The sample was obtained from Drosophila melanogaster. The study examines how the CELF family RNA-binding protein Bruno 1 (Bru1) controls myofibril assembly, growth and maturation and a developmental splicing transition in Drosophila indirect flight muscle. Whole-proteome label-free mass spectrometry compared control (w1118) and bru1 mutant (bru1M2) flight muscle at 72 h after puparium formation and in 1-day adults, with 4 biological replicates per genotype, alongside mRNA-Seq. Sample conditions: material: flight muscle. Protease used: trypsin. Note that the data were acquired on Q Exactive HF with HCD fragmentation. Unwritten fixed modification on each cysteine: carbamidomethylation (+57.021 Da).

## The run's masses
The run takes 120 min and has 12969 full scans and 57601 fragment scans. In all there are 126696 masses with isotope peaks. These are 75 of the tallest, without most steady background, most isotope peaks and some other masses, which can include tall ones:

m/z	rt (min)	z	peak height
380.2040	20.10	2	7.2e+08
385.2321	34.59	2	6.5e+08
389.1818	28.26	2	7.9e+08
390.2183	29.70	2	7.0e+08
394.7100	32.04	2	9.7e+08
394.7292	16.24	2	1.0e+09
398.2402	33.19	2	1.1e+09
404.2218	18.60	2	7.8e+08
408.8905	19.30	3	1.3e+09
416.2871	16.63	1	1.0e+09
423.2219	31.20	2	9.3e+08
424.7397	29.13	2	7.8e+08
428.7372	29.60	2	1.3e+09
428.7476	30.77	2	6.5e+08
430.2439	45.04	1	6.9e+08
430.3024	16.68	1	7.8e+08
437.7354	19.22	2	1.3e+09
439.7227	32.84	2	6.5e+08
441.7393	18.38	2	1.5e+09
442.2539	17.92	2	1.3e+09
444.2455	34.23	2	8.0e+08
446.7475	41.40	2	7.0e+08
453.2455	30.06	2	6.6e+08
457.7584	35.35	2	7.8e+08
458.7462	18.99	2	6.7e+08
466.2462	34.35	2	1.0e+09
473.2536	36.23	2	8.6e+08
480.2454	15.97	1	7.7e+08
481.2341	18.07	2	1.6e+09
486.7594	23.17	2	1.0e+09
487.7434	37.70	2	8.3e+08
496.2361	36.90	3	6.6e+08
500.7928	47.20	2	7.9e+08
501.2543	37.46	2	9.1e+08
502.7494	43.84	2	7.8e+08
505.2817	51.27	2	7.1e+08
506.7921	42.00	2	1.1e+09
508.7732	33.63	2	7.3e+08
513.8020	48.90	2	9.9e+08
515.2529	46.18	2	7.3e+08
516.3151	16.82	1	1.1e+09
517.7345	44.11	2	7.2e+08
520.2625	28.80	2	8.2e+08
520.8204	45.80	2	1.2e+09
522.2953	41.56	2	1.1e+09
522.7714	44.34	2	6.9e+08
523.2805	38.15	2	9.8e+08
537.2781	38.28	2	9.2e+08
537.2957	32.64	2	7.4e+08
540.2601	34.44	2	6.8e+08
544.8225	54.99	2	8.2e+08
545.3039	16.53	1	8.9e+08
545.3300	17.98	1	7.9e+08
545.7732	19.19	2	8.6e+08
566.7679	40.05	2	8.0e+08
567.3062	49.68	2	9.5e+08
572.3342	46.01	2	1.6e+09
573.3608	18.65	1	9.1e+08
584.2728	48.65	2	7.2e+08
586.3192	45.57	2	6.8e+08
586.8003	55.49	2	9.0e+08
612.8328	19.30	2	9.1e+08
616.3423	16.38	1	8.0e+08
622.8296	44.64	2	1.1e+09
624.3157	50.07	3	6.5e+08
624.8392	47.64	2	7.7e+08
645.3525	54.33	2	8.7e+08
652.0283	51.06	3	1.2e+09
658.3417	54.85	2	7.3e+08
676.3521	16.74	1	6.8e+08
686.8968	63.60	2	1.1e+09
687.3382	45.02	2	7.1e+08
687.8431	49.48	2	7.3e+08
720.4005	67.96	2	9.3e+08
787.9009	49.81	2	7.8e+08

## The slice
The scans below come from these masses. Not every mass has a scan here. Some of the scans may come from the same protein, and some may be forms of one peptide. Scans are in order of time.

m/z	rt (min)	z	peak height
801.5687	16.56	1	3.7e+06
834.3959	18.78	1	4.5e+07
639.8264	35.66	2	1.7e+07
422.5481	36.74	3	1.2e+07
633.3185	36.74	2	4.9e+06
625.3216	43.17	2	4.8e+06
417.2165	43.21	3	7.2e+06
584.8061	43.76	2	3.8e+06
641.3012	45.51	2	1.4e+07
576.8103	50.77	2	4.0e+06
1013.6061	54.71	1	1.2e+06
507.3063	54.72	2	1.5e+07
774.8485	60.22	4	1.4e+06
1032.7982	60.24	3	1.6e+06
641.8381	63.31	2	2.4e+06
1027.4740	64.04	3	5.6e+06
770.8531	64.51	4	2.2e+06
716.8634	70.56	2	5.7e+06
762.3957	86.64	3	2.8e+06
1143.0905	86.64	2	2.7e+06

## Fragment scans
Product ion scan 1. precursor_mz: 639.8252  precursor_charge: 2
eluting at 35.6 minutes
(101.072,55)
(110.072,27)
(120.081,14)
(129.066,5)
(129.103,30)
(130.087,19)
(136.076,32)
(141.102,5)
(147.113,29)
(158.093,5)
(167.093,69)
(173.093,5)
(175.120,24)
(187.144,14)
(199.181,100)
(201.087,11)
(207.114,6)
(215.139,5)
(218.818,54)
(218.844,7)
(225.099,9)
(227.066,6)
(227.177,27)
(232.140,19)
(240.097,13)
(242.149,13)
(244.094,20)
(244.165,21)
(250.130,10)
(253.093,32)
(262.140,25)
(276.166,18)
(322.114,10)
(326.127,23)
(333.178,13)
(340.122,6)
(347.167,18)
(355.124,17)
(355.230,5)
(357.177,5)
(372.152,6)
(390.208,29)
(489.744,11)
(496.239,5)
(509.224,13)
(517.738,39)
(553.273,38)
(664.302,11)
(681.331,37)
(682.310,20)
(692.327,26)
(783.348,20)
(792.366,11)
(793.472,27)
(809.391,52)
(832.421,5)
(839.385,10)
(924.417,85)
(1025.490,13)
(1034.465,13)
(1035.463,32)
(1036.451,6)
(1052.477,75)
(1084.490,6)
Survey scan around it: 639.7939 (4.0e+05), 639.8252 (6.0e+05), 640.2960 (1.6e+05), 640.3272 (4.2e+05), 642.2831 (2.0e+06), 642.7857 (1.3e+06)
Marked peaks: 175.120: y1 | 276.166: y2 | 390.208: y3 | 553.273: y4 | 681.331: y5 | 809.391: y6 | 924.417: y7 | 1052.477: y8 | 227.177: b2 | 355.230: b3 | 158.093: y1-NH3 | 664.302: y5-NH3 | 792.366: y6-NH3 | 1034.465: y8-H2O | 1035.463: y8-NH3 | 517.738: y8-H2O(2+) | 199.181: a2 | 242.149: int LQ | 244.094: int QD | 357.177: int LQD | 372.152: int QDQ | 101.072: Imm-Q | 136.076: Imm-Y
ID: LLQDQQYNTR (secure)
Source protein: IP12379p (Q29QT8)

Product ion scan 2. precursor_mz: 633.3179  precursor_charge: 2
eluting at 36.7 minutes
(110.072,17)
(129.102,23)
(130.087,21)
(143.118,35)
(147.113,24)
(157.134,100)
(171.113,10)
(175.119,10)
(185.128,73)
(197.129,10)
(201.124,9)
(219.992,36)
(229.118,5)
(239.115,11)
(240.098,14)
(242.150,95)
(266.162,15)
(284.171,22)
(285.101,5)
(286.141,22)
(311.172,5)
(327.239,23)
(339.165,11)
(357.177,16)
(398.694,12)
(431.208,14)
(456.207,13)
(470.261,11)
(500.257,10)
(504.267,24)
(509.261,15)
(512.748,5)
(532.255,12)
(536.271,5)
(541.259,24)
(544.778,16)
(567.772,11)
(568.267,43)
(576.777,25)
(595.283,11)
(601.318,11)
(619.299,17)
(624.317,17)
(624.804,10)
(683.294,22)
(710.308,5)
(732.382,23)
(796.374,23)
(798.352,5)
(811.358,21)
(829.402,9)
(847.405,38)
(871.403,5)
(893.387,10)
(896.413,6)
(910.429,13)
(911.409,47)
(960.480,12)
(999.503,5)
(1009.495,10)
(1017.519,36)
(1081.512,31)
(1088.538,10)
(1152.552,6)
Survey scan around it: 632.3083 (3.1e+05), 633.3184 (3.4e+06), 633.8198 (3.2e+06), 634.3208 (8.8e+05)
Marked peaks: 147.113: y1 | 284.171: y2 | 431.208: y3 | 568.267: y4 | 683.294: y5 | 796.374: y6 | 398.694: y6(2+) | 911.409: y7 | 456.207: y7(2+) | 512.748: y8(2+) | 1081.512: y9 | 541.259: y9(2+) | 1152.552: y10 | 576.777: y10(2+) | 185.128: b2 | 242.150: b3 | 470.261: b5 | 129.102: y1-H2O | 130.087: y1-NH3 | 266.162: y2-H2O | 504.267: y4-CH4SO | 619.299: y5-CH4SO | 732.382: y6-CH4SO | 847.405: y7-CH4SO | 893.387: y7-H2O | 1017.519: y9-CH4SO | 509.261: y9-CH4SO(2+) | 532.255: y9-H2O(2+) | 544.778: y10-CH4SO(2+) | 567.772: y10-H2O(2+) | 157.134: a2 | 601.318: prec-CH4SO(2+) | 624.317: prec-H2O(2+) | 624.804: prec-NH3(2+) | 143.118: int GL-CO | 171.113: int GL | 201.124: int LD-CO | 229.118: int LD | 285.101: int HM[+15.9949] | 286.141: int GLD | 357.177: int AGLD | 110.072: Imm-H
ID: LAGLDLDHM[+15.9949]HK (secure)
Source protein: IP12379p (Q29QT8)

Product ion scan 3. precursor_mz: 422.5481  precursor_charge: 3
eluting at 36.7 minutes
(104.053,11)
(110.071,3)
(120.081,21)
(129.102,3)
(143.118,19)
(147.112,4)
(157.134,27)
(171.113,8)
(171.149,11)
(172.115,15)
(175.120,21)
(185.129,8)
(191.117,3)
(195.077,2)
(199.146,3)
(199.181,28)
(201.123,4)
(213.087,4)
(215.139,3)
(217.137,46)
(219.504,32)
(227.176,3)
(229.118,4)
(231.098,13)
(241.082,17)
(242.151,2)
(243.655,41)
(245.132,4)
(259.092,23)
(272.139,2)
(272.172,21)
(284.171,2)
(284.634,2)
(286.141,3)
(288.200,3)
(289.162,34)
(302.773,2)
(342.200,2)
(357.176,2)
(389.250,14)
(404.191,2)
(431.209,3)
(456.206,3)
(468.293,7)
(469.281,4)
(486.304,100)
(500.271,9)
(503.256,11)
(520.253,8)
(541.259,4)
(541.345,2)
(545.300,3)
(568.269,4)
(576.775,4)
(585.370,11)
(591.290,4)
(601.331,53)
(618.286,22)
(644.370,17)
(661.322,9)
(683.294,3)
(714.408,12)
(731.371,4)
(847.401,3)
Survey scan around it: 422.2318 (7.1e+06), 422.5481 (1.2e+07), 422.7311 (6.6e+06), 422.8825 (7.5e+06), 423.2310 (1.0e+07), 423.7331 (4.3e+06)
Same neutral mass as scan 2, at another charge and at about the same time. The peaks in common include scan 2's y1, y2, y3, y4, y5, y7(2+), y9(2+) and y10(2+).
Marked peaks: 147.112: y1 | 284.171: y2 | 431.209: y3 | 568.269: y4 | 284.634: y4(2+) | 683.294: y5 | 456.206: y7(2+) | 541.259: y9(2+) | 576.775: y10(2+) | 185.129: b2 | 242.151: b3 | 129.102: y1-H2O | 847.401: y7-CH4SO | 157.134: a2 | 104.053: Imm-M | 110.071: Imm-H
ID: LAGLDLDHM[+15.9949]HK (probable)
Source protein: IP12379p (Q29QT8)
Apparently also in the isolation window: LLDVDNR/2 at m/z 422.73, with 175.120: y1 | 227.176: b2 | 289.162: y2 | 342.200: b3 | 404.191: y3 | 503.256: y4 | 618.286: y5 | 731.371: y6

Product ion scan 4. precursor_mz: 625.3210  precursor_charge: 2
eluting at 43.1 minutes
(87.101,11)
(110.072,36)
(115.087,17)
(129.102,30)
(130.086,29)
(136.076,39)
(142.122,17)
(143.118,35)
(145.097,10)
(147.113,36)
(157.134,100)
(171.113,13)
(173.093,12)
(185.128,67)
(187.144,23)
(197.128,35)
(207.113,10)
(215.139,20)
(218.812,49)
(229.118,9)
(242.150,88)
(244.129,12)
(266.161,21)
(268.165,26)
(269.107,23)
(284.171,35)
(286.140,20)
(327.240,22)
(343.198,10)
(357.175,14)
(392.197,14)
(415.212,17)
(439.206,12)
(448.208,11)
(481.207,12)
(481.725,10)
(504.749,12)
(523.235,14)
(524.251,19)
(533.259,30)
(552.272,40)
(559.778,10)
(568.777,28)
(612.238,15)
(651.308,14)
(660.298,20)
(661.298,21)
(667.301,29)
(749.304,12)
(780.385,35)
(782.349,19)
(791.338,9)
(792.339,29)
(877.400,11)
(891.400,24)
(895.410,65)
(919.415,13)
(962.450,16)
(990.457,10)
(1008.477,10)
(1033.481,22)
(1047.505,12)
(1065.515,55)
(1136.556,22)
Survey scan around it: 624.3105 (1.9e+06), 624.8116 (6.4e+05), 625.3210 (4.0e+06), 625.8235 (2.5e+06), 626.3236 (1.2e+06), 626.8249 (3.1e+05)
Relative to scan 2, this peptide measures about 15.99 Da lighter. Shared peaks include scan 2's b2, b3, y1 and y2. Moved by the same mass: scan 2's y3 to 415.212, y4 to 552.272, y5 to 667.301, y6 to 780.385, y7 to 895.410.
Marked peaks: 147.113: y1 | 284.171: y2 | 415.212: y3 | 552.272: y4 | 667.301: y5 | 780.385: y6 | 895.410: y7 | 448.208: y7(2+) | 504.749: y8(2+) | 1065.515: y9 | 533.259: y9(2+) | 1136.556: y10 | 568.777: y10(2+) | 185.128: b2 | 242.150: b3 | 129.102: y1-H2O | 130.086: y1-NH3 | 266.161: y2-H2O | 877.400: y7-H2O | 439.206: y7-H2O(2+) | 1047.505: y9-H2O | 524.251: y9-H2O(2+) | 559.778: y10-H2O(2+) | 157.134: a2 | 143.118: int GL-CO | 171.113: int GL | 229.118: int LD | 269.107: int HM | 286.140: int GLD | 357.175: int AGLD | 481.207: int DLDH | 110.072: Imm-H
ID: LAGLDLDHMHK (secure)
Source protein: IP12379p (Q29QT8)
Apparently also in the isolation window: ITAAVMHMGGMK/2 at m/z 623.81, with 215.139: b2 | 392.197: y4 | 523.235: y5 | 660.298: y6 | 791.338: y7

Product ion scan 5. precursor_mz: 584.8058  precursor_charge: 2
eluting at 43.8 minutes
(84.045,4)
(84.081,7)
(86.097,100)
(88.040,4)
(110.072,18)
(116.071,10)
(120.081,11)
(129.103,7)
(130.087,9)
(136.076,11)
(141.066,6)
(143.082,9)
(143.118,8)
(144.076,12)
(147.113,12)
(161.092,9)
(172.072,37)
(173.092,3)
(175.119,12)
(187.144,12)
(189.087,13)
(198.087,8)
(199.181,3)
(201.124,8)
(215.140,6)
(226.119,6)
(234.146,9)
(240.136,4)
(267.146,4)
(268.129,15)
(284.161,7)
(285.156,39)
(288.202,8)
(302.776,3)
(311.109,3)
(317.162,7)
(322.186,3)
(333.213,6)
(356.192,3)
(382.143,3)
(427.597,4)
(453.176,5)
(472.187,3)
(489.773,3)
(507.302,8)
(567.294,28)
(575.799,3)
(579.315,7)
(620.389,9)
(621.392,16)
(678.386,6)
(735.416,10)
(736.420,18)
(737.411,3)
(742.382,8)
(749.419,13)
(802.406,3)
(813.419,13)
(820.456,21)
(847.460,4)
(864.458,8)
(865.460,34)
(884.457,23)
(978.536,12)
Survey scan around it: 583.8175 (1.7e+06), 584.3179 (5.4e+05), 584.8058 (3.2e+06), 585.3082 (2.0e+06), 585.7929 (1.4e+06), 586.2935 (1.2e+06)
Marked peaks: 147.113: y1 | 234.146: y2 | 333.213: y3 | 579.315: y5 | 742.382: y6 | 813.419: y7 | 884.457: y8 | 172.072: b2 | 285.156: b3 | 356.192: b4 | 129.103: y1-H2O | 130.087: y1-NH3 | 678.386: y6-CH4SO | 749.419: y7-CH4SO | 820.456: y8-CH4SO | 267.146: b3-H2O | 268.129: b3-NH3 | 144.076: a2 | 575.799: prec-H2O(2+) | 143.082: int AA | 311.109: int YM[+15.9949] | 382.143: int AYM[+15.9949] | 84.081: Imm-K-NH3 | 86.097: Imm-L/I | 136.076: Imm-Y
ID: NGLAAYM[+15.9949]VVSK (secure)
Source protein: IP12379p (Q29QT8)

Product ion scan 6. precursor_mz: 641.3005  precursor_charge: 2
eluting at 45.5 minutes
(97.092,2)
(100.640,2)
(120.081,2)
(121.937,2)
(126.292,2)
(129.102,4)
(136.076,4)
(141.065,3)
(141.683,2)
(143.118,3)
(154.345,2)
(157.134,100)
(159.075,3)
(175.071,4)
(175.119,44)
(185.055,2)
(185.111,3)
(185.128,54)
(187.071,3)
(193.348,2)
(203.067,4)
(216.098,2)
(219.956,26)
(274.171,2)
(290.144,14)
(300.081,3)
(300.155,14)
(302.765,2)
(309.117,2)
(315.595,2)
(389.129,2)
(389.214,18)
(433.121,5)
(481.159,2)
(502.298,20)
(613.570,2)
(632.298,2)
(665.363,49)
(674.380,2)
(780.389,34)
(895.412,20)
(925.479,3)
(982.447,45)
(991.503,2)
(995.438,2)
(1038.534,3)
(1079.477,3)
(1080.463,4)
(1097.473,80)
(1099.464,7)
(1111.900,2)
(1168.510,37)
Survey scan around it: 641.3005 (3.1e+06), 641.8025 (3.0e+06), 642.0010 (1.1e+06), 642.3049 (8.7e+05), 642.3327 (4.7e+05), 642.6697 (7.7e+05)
Marked peaks: 175.119: y1 | 290.144: y2 | 389.214: y3 | 502.298: y4 | 665.363: y5 | 780.389: y6 | 895.412: y7 | 982.447: y8 | 1097.473: y9 | 1168.510: y10 | 185.128: b2 | 300.155: b3 | 157.134: a2 | 632.298: prec-H2O(2+) | 159.075: int AD-CO | 175.071: int DS-CO | 185.055: int DS-H2O | 187.071: int AD | 203.067: int DS | 389.129: int ADSD | 433.121: int DSDD | 481.159: int SDDY | 136.076: Imm-Y
ID: LADSDDYLVDR (secure)
Source protein: IP12379p (Q29QT8)

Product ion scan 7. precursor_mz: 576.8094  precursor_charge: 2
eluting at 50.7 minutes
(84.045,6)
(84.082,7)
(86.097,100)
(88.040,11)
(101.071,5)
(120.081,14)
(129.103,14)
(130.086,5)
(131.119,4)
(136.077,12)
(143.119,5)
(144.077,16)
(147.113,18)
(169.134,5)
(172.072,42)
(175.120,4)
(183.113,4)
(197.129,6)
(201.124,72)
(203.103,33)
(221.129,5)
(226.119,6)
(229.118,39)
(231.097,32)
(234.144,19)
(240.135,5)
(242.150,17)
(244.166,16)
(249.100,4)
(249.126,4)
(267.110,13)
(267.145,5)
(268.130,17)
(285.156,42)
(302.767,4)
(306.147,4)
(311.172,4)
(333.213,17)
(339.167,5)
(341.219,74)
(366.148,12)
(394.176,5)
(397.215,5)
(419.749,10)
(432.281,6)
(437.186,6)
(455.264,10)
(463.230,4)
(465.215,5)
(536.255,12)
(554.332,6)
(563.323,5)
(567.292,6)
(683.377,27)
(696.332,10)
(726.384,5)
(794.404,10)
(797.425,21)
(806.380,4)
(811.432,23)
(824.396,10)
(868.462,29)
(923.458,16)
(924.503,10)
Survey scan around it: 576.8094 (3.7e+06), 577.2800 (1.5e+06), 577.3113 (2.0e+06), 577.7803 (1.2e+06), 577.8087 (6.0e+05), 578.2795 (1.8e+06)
Relative to scan 5, the neutral mass is about 15.99 Da lighter. Shared peaks include that scan's b2, b3, y1, y2 and y3. Shifted by that mass: scan 5's y5 to 563.323, y6 to 726.384, y7 to 797.425, y8 to 868.462.
Marked peaks: 147.113: y1 | 234.144: y2 | 333.213: y3 | 432.281: y4 | 563.323: y5 | 726.384: y6 | 797.425: y7 | 868.462: y8 | 172.072: b2 | 285.156: b3 | 129.103: y1-H2O | 130.086: y1-NH3 | 267.145: b3-H2O | 268.130: b3-NH3 | 339.167: b4-NH3 | 144.077: a2 | 242.150: int GLA | 306.147: int AAY | 366.148: int AYM | 437.186: int AAYM | 465.215: int AYMV | 84.082: Imm-K-NH3 | 86.097: Imm-L/I | 136.077: Imm-Y
ID: NGLAAYMVVSK (secure)
Source protein: IP12379p (Q29QT8)

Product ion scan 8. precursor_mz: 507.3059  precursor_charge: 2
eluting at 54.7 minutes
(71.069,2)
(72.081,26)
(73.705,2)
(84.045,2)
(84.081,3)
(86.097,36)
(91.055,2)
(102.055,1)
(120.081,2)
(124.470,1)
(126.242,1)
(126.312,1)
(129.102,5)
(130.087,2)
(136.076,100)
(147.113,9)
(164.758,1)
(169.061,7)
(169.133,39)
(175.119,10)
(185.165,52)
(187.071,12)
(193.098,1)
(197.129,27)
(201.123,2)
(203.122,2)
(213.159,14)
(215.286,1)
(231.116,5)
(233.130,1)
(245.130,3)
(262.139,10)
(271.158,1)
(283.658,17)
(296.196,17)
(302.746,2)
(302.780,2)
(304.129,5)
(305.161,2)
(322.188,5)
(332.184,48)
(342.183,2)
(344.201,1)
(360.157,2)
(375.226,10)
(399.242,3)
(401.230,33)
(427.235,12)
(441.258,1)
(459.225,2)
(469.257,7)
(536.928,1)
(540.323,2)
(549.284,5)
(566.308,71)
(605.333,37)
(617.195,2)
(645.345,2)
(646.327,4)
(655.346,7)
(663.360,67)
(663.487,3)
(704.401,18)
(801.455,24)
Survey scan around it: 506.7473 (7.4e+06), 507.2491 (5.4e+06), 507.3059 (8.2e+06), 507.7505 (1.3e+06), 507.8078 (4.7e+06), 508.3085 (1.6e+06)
Marked peaks: 147.113: y1 | 262.139: y2 | 375.226: y3 | 605.333: y5 | 704.401: y6 | 801.455: y7 | 401.230: y7(2+) | 213.159: b2 | 129.102: y1-H2O | 130.087: y1-NH3 | 185.165: a2 | 296.196: int PVV | 344.201: int VML | 360.157: int MLD | 427.235: int PVVM | 459.225: int VMLD | 540.323: int PVVML | 655.346: int PVVMLD | 72.081: Imm-V | 84.081: Imm-K-NH3 | 86.097: Imm-L/I
ID: VLPVVMLDK (secure)
Source protein: IP12379p (Q29QT8)

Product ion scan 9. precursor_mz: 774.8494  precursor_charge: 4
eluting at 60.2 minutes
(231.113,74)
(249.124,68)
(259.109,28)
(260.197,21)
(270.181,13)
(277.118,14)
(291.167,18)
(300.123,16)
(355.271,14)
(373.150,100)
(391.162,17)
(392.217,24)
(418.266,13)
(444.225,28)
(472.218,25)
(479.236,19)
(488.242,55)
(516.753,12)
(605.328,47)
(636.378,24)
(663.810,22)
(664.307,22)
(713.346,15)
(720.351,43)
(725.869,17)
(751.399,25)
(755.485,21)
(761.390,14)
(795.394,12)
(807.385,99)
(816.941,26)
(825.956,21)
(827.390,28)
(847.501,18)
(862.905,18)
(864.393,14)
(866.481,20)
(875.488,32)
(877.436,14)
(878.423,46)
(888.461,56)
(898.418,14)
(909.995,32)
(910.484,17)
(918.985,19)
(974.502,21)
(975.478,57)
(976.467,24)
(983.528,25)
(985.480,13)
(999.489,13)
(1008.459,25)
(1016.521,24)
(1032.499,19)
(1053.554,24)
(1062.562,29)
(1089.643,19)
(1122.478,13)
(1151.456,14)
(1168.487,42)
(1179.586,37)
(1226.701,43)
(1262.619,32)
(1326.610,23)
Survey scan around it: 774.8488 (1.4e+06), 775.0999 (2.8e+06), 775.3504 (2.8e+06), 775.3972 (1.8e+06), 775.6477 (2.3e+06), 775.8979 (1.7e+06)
Marked peaks: 260.197: y2 | 418.266: y4 | 636.378: y6 | 751.399: y7 | 888.461: y8 | 1016.521: y9 | 1179.586: y10 | 1326.610: y11 | 663.810: y11(2+) | 713.346: y12(2+) | 827.390: y14(2+) | 862.905: y15(2+) | 277.118: b2 | 391.162: b3 | 999.489: y9-NH3 | 1262.619: y11-CH4SO | 795.394: y14-CH4SO(2+) | 259.109: b2-H2O | 373.150: b3-H2O | 472.218: b4-H2O | 1008.459: b9-H2O | 1168.487: b10-H2O | 249.124: a2 | 664.307: y11(2+) M+1
ID: EFNVLNHGDCWANNVM[+15.9949]YQHDAFGTIK (secure)
Source protein: IP12379p (Q29QT8)

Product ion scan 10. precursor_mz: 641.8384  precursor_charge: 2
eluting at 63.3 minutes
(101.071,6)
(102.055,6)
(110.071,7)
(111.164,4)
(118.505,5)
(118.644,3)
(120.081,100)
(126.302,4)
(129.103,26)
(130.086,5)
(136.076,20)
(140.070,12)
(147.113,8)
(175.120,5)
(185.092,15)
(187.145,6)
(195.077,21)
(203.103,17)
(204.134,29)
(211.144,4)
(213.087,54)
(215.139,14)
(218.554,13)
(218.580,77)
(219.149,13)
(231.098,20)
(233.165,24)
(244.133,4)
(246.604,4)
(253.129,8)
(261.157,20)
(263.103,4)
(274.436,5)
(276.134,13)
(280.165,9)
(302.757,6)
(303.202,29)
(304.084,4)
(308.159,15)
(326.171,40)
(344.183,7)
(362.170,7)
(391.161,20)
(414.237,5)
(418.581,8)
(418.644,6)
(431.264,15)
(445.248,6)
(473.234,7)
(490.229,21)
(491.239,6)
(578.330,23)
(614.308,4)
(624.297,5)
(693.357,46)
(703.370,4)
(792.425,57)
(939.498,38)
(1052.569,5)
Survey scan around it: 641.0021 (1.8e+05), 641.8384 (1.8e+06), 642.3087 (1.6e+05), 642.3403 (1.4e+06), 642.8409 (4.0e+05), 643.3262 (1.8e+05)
Marked peaks: 147.113: y1 | 204.134: y2 | 303.202: y3 | 431.264: y4 | 578.330: y5 | 693.357: y6 | 792.425: y7 | 939.498: y8 | 1052.569: y9 | 231.098: b2 | 344.183: b3 | 129.103: y1-H2O | 130.086: y1-NH3 | 414.237: y4-NH3 | 213.087: b2-H2O | 326.171: b3-H2O | 473.234: b4-H2O | 102.055: a1 | 203.103: a2 | 187.145: int TL-CO | 215.139: int TL | 263.103: int DF | 276.134: int FQ | 362.170: int FVD | 391.161: int DFQ | 490.229: int VDFQ | 101.071: Imm-Q | 120.081: Imm-F
ID: ETLFVDFQVGK (secure)
Source protein: IP12379p (Q29QT8)

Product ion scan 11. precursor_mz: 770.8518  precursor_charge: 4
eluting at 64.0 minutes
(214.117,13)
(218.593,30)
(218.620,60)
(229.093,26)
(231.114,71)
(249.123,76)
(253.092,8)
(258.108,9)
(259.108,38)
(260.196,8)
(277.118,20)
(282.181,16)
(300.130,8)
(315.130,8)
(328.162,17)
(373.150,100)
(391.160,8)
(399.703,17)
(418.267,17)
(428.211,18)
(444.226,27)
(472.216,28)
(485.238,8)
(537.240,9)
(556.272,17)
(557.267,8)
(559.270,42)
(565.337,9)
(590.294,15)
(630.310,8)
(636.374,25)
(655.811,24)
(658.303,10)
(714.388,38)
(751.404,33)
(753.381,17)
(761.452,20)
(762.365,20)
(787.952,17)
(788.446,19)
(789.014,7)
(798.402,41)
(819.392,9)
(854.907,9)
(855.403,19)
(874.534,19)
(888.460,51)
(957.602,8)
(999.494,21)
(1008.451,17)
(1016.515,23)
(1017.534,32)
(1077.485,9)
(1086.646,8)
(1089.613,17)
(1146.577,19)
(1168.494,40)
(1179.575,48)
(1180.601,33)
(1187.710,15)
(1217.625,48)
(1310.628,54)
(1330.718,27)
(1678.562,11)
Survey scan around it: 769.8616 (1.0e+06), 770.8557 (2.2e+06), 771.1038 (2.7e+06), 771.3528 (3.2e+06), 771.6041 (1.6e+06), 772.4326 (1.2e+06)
Compared with scan 9, the neutral mass is about 15.99 Da lighter. Recurring here: that scan's b3, y2, y4, y6, y7, y8, y9 and y10. Shifted by that mass, divided by the ion's charge: scan 9's y11 to 1310.628, y11(2+) to 655.811, y14(2+) to 819.392, y15(2+) to 854.907.
Marked peaks: 260.196: y2 | 418.267: y4 | 565.337: y5 | 636.374: y6 | 751.404: y7 | 888.460: y8 | 1016.515: y9 | 1179.575: y10 | 590.294: y10(2+) | 1310.628: y11 | 655.811: y11(2+) | 762.365: y13(2+) | 819.392: y14(2+) | 854.907: y15(2+) | 277.118: b2 | 391.160: b3 | 999.494: y9-NH3 | 259.108: b2-H2O | 373.150: b3-H2O | 472.216: b4-H2O | 1008.451: b9-H2O | 1168.494: b10-H2O | 249.123: a2 | 214.117: int NV | 229.093: int NN | 253.092: int HD | 300.130: int ANN | 328.162: int NNV | 855.403: y15(2+) M+1
ID: EFNVLNHGDCWANNVMYQHDAFGTIK (secure)
Source protein: IP12379p (Q29QT8)

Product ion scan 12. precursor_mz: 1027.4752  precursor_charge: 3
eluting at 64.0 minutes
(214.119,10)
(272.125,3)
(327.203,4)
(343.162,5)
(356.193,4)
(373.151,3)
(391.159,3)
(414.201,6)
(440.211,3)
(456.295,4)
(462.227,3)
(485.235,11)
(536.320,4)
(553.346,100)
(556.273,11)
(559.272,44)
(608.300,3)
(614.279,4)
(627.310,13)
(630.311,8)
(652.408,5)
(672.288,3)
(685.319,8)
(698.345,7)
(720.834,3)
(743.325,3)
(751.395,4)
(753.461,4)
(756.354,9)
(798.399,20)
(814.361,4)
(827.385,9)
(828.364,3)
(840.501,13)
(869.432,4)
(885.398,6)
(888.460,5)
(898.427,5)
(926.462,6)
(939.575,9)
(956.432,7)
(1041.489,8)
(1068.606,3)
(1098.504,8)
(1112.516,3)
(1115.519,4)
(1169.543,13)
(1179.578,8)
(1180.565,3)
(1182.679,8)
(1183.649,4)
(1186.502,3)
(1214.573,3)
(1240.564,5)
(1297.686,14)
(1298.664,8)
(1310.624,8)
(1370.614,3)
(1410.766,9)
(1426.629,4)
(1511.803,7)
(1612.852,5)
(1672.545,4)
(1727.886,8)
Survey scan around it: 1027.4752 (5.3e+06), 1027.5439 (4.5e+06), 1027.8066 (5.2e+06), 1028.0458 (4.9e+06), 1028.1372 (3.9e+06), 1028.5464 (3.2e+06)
The same neutral mass as scan 11, at another charge and at about the same time. Shared peaks include that scan's b3, y7, y8, y10 and y11.
Marked peaks: 751.395: y7 | 888.460: y8 | 1179.578: y10 | 1310.624: y11 | 391.159: b3 | 1186.502: b10 | 373.151: b3-H2O
ID: EFNVLNHGDCWANNVMYQHDAFGTIK (uncertain)
Source protein: IP12379p (Q29QT8), if the peptide is right
Apparently also in the isolation window: NVIDTTLDNEVSTVPPAIR/2 at m/z 1027.54, with 214.119: b2 | 327.203: b3 | 456.295: y4 | 553.346: y5 | 753.461: y7 | 1068.606: y10 | 1115.519: b10 | 1410.766: y13 | 1511.803: y14 | 1612.852: y15 | 1727.886: y16

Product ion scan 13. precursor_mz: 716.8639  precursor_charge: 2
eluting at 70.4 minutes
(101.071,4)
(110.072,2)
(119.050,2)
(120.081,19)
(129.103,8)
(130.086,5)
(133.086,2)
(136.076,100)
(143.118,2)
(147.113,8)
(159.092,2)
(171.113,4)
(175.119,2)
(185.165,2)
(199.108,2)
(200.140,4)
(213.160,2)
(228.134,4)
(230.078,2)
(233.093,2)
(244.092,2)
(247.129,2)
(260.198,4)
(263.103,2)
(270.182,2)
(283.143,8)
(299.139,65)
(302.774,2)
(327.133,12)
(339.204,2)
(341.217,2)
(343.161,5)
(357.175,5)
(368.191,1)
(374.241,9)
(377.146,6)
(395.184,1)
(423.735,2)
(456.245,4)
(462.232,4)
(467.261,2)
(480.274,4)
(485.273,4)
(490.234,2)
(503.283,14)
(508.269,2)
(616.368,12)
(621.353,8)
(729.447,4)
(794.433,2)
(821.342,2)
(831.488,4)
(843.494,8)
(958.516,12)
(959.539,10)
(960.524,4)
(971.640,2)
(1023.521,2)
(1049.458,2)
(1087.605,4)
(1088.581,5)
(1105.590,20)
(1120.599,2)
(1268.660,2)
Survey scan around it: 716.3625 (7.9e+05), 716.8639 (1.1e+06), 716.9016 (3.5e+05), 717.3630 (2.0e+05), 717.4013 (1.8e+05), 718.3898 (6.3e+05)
Marked peaks: 147.113: y1 | 260.198: y2 | 374.241: y3 | 503.283: y4 | 616.368: y5 | 729.447: y6 | 843.494: y7 | 958.516: y8 | 1105.590: y9 | 1268.660: y10 | 327.133: b2 | 129.103: y1-H2O | 130.086: y1-NH3 | 485.273: y4-H2O | 299.139: a2 | 200.140: int NL-CO | 228.134: int NL | 230.078: int DN | 244.092: int EN | 263.103: int FD | 341.217: int NLI | 343.161: int DNL | 357.175: int IEN | 377.146: int FDN | 456.245: int DNLI | 120.081: Imm-F | 136.076: Imm-Y
ID: YYFDNLIENLK as its M+1 isotope (secure)
Source protein: IP12379p (Q29QT8)

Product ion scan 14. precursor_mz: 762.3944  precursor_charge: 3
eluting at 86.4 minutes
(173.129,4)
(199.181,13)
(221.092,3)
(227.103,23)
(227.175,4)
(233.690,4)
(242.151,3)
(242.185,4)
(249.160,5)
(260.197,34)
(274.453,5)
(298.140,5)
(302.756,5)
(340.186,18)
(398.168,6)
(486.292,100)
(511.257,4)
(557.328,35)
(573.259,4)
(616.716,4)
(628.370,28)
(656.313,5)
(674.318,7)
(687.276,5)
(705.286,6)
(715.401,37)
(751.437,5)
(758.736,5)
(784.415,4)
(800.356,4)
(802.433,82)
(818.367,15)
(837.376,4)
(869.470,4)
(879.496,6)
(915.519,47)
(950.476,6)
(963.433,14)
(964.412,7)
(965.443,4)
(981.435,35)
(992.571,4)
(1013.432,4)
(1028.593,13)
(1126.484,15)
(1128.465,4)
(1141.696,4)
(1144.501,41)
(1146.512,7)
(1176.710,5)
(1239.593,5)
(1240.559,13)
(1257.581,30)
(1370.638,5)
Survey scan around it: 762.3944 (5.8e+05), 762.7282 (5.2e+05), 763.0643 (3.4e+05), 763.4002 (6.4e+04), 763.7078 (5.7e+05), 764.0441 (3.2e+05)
Marked peaks: 260.197: y2 | 486.292: y4 | 557.328: y5 | 628.370: y6 | 715.401: y7 | 802.433: y8 | 915.519: y9 | 1028.593: y10 | 1141.696: y11 | 221.092: b2 | 705.286: b7 | 818.367: b8 | 981.435: b9 | 1144.501: b10 | 1257.581: b11 | 242.185: y2-H2O | 784.415: y8-H2O | 687.276: b7-H2O | 800.356: b8-H2O | 963.433: b9-H2O | 964.412: b9-NH3 | 1126.484: b10-H2O | 1240.559: b11-NH3 | 199.181: int LI-CO | 227.103: int PE | 227.175: int LI | 298.140: int APE | 340.186: int PEL | 398.168: int PAND | 674.318: int PANDLY
ID: YGSPANDLYYLILSSAAPELK (secure)
Source protein: IP12379p (Q29QT8)

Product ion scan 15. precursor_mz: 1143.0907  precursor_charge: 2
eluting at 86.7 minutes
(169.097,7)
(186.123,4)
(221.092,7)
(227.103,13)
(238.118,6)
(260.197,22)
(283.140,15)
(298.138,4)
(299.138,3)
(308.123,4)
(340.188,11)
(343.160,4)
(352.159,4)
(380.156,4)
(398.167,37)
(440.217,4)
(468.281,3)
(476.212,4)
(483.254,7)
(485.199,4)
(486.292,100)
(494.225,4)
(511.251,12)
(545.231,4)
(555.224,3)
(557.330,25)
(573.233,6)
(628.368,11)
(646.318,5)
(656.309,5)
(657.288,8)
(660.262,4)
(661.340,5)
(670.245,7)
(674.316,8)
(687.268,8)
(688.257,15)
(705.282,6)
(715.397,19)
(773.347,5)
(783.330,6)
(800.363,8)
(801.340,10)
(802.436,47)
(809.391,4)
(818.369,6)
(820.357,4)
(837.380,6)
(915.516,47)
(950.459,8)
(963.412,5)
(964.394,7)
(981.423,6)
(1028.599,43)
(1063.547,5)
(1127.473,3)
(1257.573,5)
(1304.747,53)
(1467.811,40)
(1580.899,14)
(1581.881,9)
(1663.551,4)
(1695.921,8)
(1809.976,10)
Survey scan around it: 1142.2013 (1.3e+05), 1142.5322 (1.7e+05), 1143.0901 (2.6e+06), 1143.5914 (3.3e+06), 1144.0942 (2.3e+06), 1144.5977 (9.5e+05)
The same neutral mass as scan 14, in a different charge state and at about the same time. The peaks in common include that scan's y2, y4, y5, y6, y7, y8, y9 and y10.
Marked peaks: 260.197: y2 | 486.292: y4 | 557.330: y5 | 628.368: y6 | 715.397: y7 | 802.436: y8 | 915.516: y9 | 1028.599: y10 | 1304.747: y12 | 1467.811: y13 | 1580.899: y14 | 1695.921: y15 | 1809.976: y16 | 221.092: b2 | 308.123: b3 | 476.212: b5 | 705.282: b7 | 818.369: b8 | 981.423: b9 | 1257.573: b11 | 468.281: y4-H2O | 573.233: b6-NH3 | 687.268: b7-H2O | 688.257: b7-NH3 | 800.363: b8-H2O | 801.340: b8-NH3 | 963.412: b9-H2O | 964.394: b9-NH3 | 1127.473: b10-NH3 | 169.097: int PA | 227.103: int PE | 283.140: int PAN | 298.138: int APE | 340.188: int PEL | 343.160: int NDL | 398.167: int PAND | 440.217: int LYY | 511.251: int PANDL | 674.316: int PANDLY
ID: YGSPANDLYYLILSSAAPELK (secure)
Source protein: IP12379p (Q29QT8)

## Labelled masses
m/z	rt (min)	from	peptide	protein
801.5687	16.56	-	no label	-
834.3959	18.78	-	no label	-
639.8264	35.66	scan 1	LLQDQQYNTR	IP12379p (Q29QT8)
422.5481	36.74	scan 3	LAGLDLDHM[+15.9949]HK	IP12379p (Q29QT8)
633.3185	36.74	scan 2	LAGLDLDHM[+15.9949]HK	IP12379p (Q29QT8)
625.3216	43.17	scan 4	LAGLDLDHMHK	IP12379p (Q29QT8)
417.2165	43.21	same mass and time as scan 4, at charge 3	LAGLDLDHMHK	IP12379p (Q29QT8)
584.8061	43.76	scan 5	NGLAAYM[+15.9949]VVSK	IP12379p (Q29QT8)
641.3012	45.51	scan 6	LADSDDYLVDR	IP12379p (Q29QT8)
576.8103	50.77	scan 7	NGLAAYMVVSK	IP12379p (Q29QT8)
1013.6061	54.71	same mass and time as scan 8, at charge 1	VLPVVMLDK	IP12379p (Q29QT8)
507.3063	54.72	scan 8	VLPVVMLDK	IP12379p (Q29QT8)
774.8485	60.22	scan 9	EFNVLNHGDCWANNVM[+15.9949]YQHDAFGTIK	IP12379p (Q29QT8)
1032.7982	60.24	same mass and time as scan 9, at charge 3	EFNVLNHGDCWANNVM[+15.9949]YQHDAFGTIK	IP12379p (Q29QT8)
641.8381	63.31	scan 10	ETLFVDFQVGK	IP12379p (Q29QT8)
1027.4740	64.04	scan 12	EFNVLNHGDCWANNVMYQHDAFGTIK (uncertain)	IP12379p (Q29QT8), if the peptide is right
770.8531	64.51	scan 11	EFNVLNHGDCWANNVMYQHDAFGTIK	IP12379p (Q29QT8)
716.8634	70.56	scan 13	YYFDNLIENLK as its M+1 isotope	IP12379p (Q29QT8)
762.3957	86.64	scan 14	YGSPANDLYYLILSSAAPELK	IP12379p (Q29QT8)
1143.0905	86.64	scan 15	YGSPANDLYYLILSSAAPELK	IP12379p (Q29QT8)

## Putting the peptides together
- Scans 1, 2, 3, 4, 5, 6, 7, 8, 9, 10, 11, 13, 14 and 15: 9 peptides of IP12379p (Q29QT8). These scans cover residues 160-170, 235-313, 323-333 and 354-373 of its 419 residues. Scan 12 may belong here too.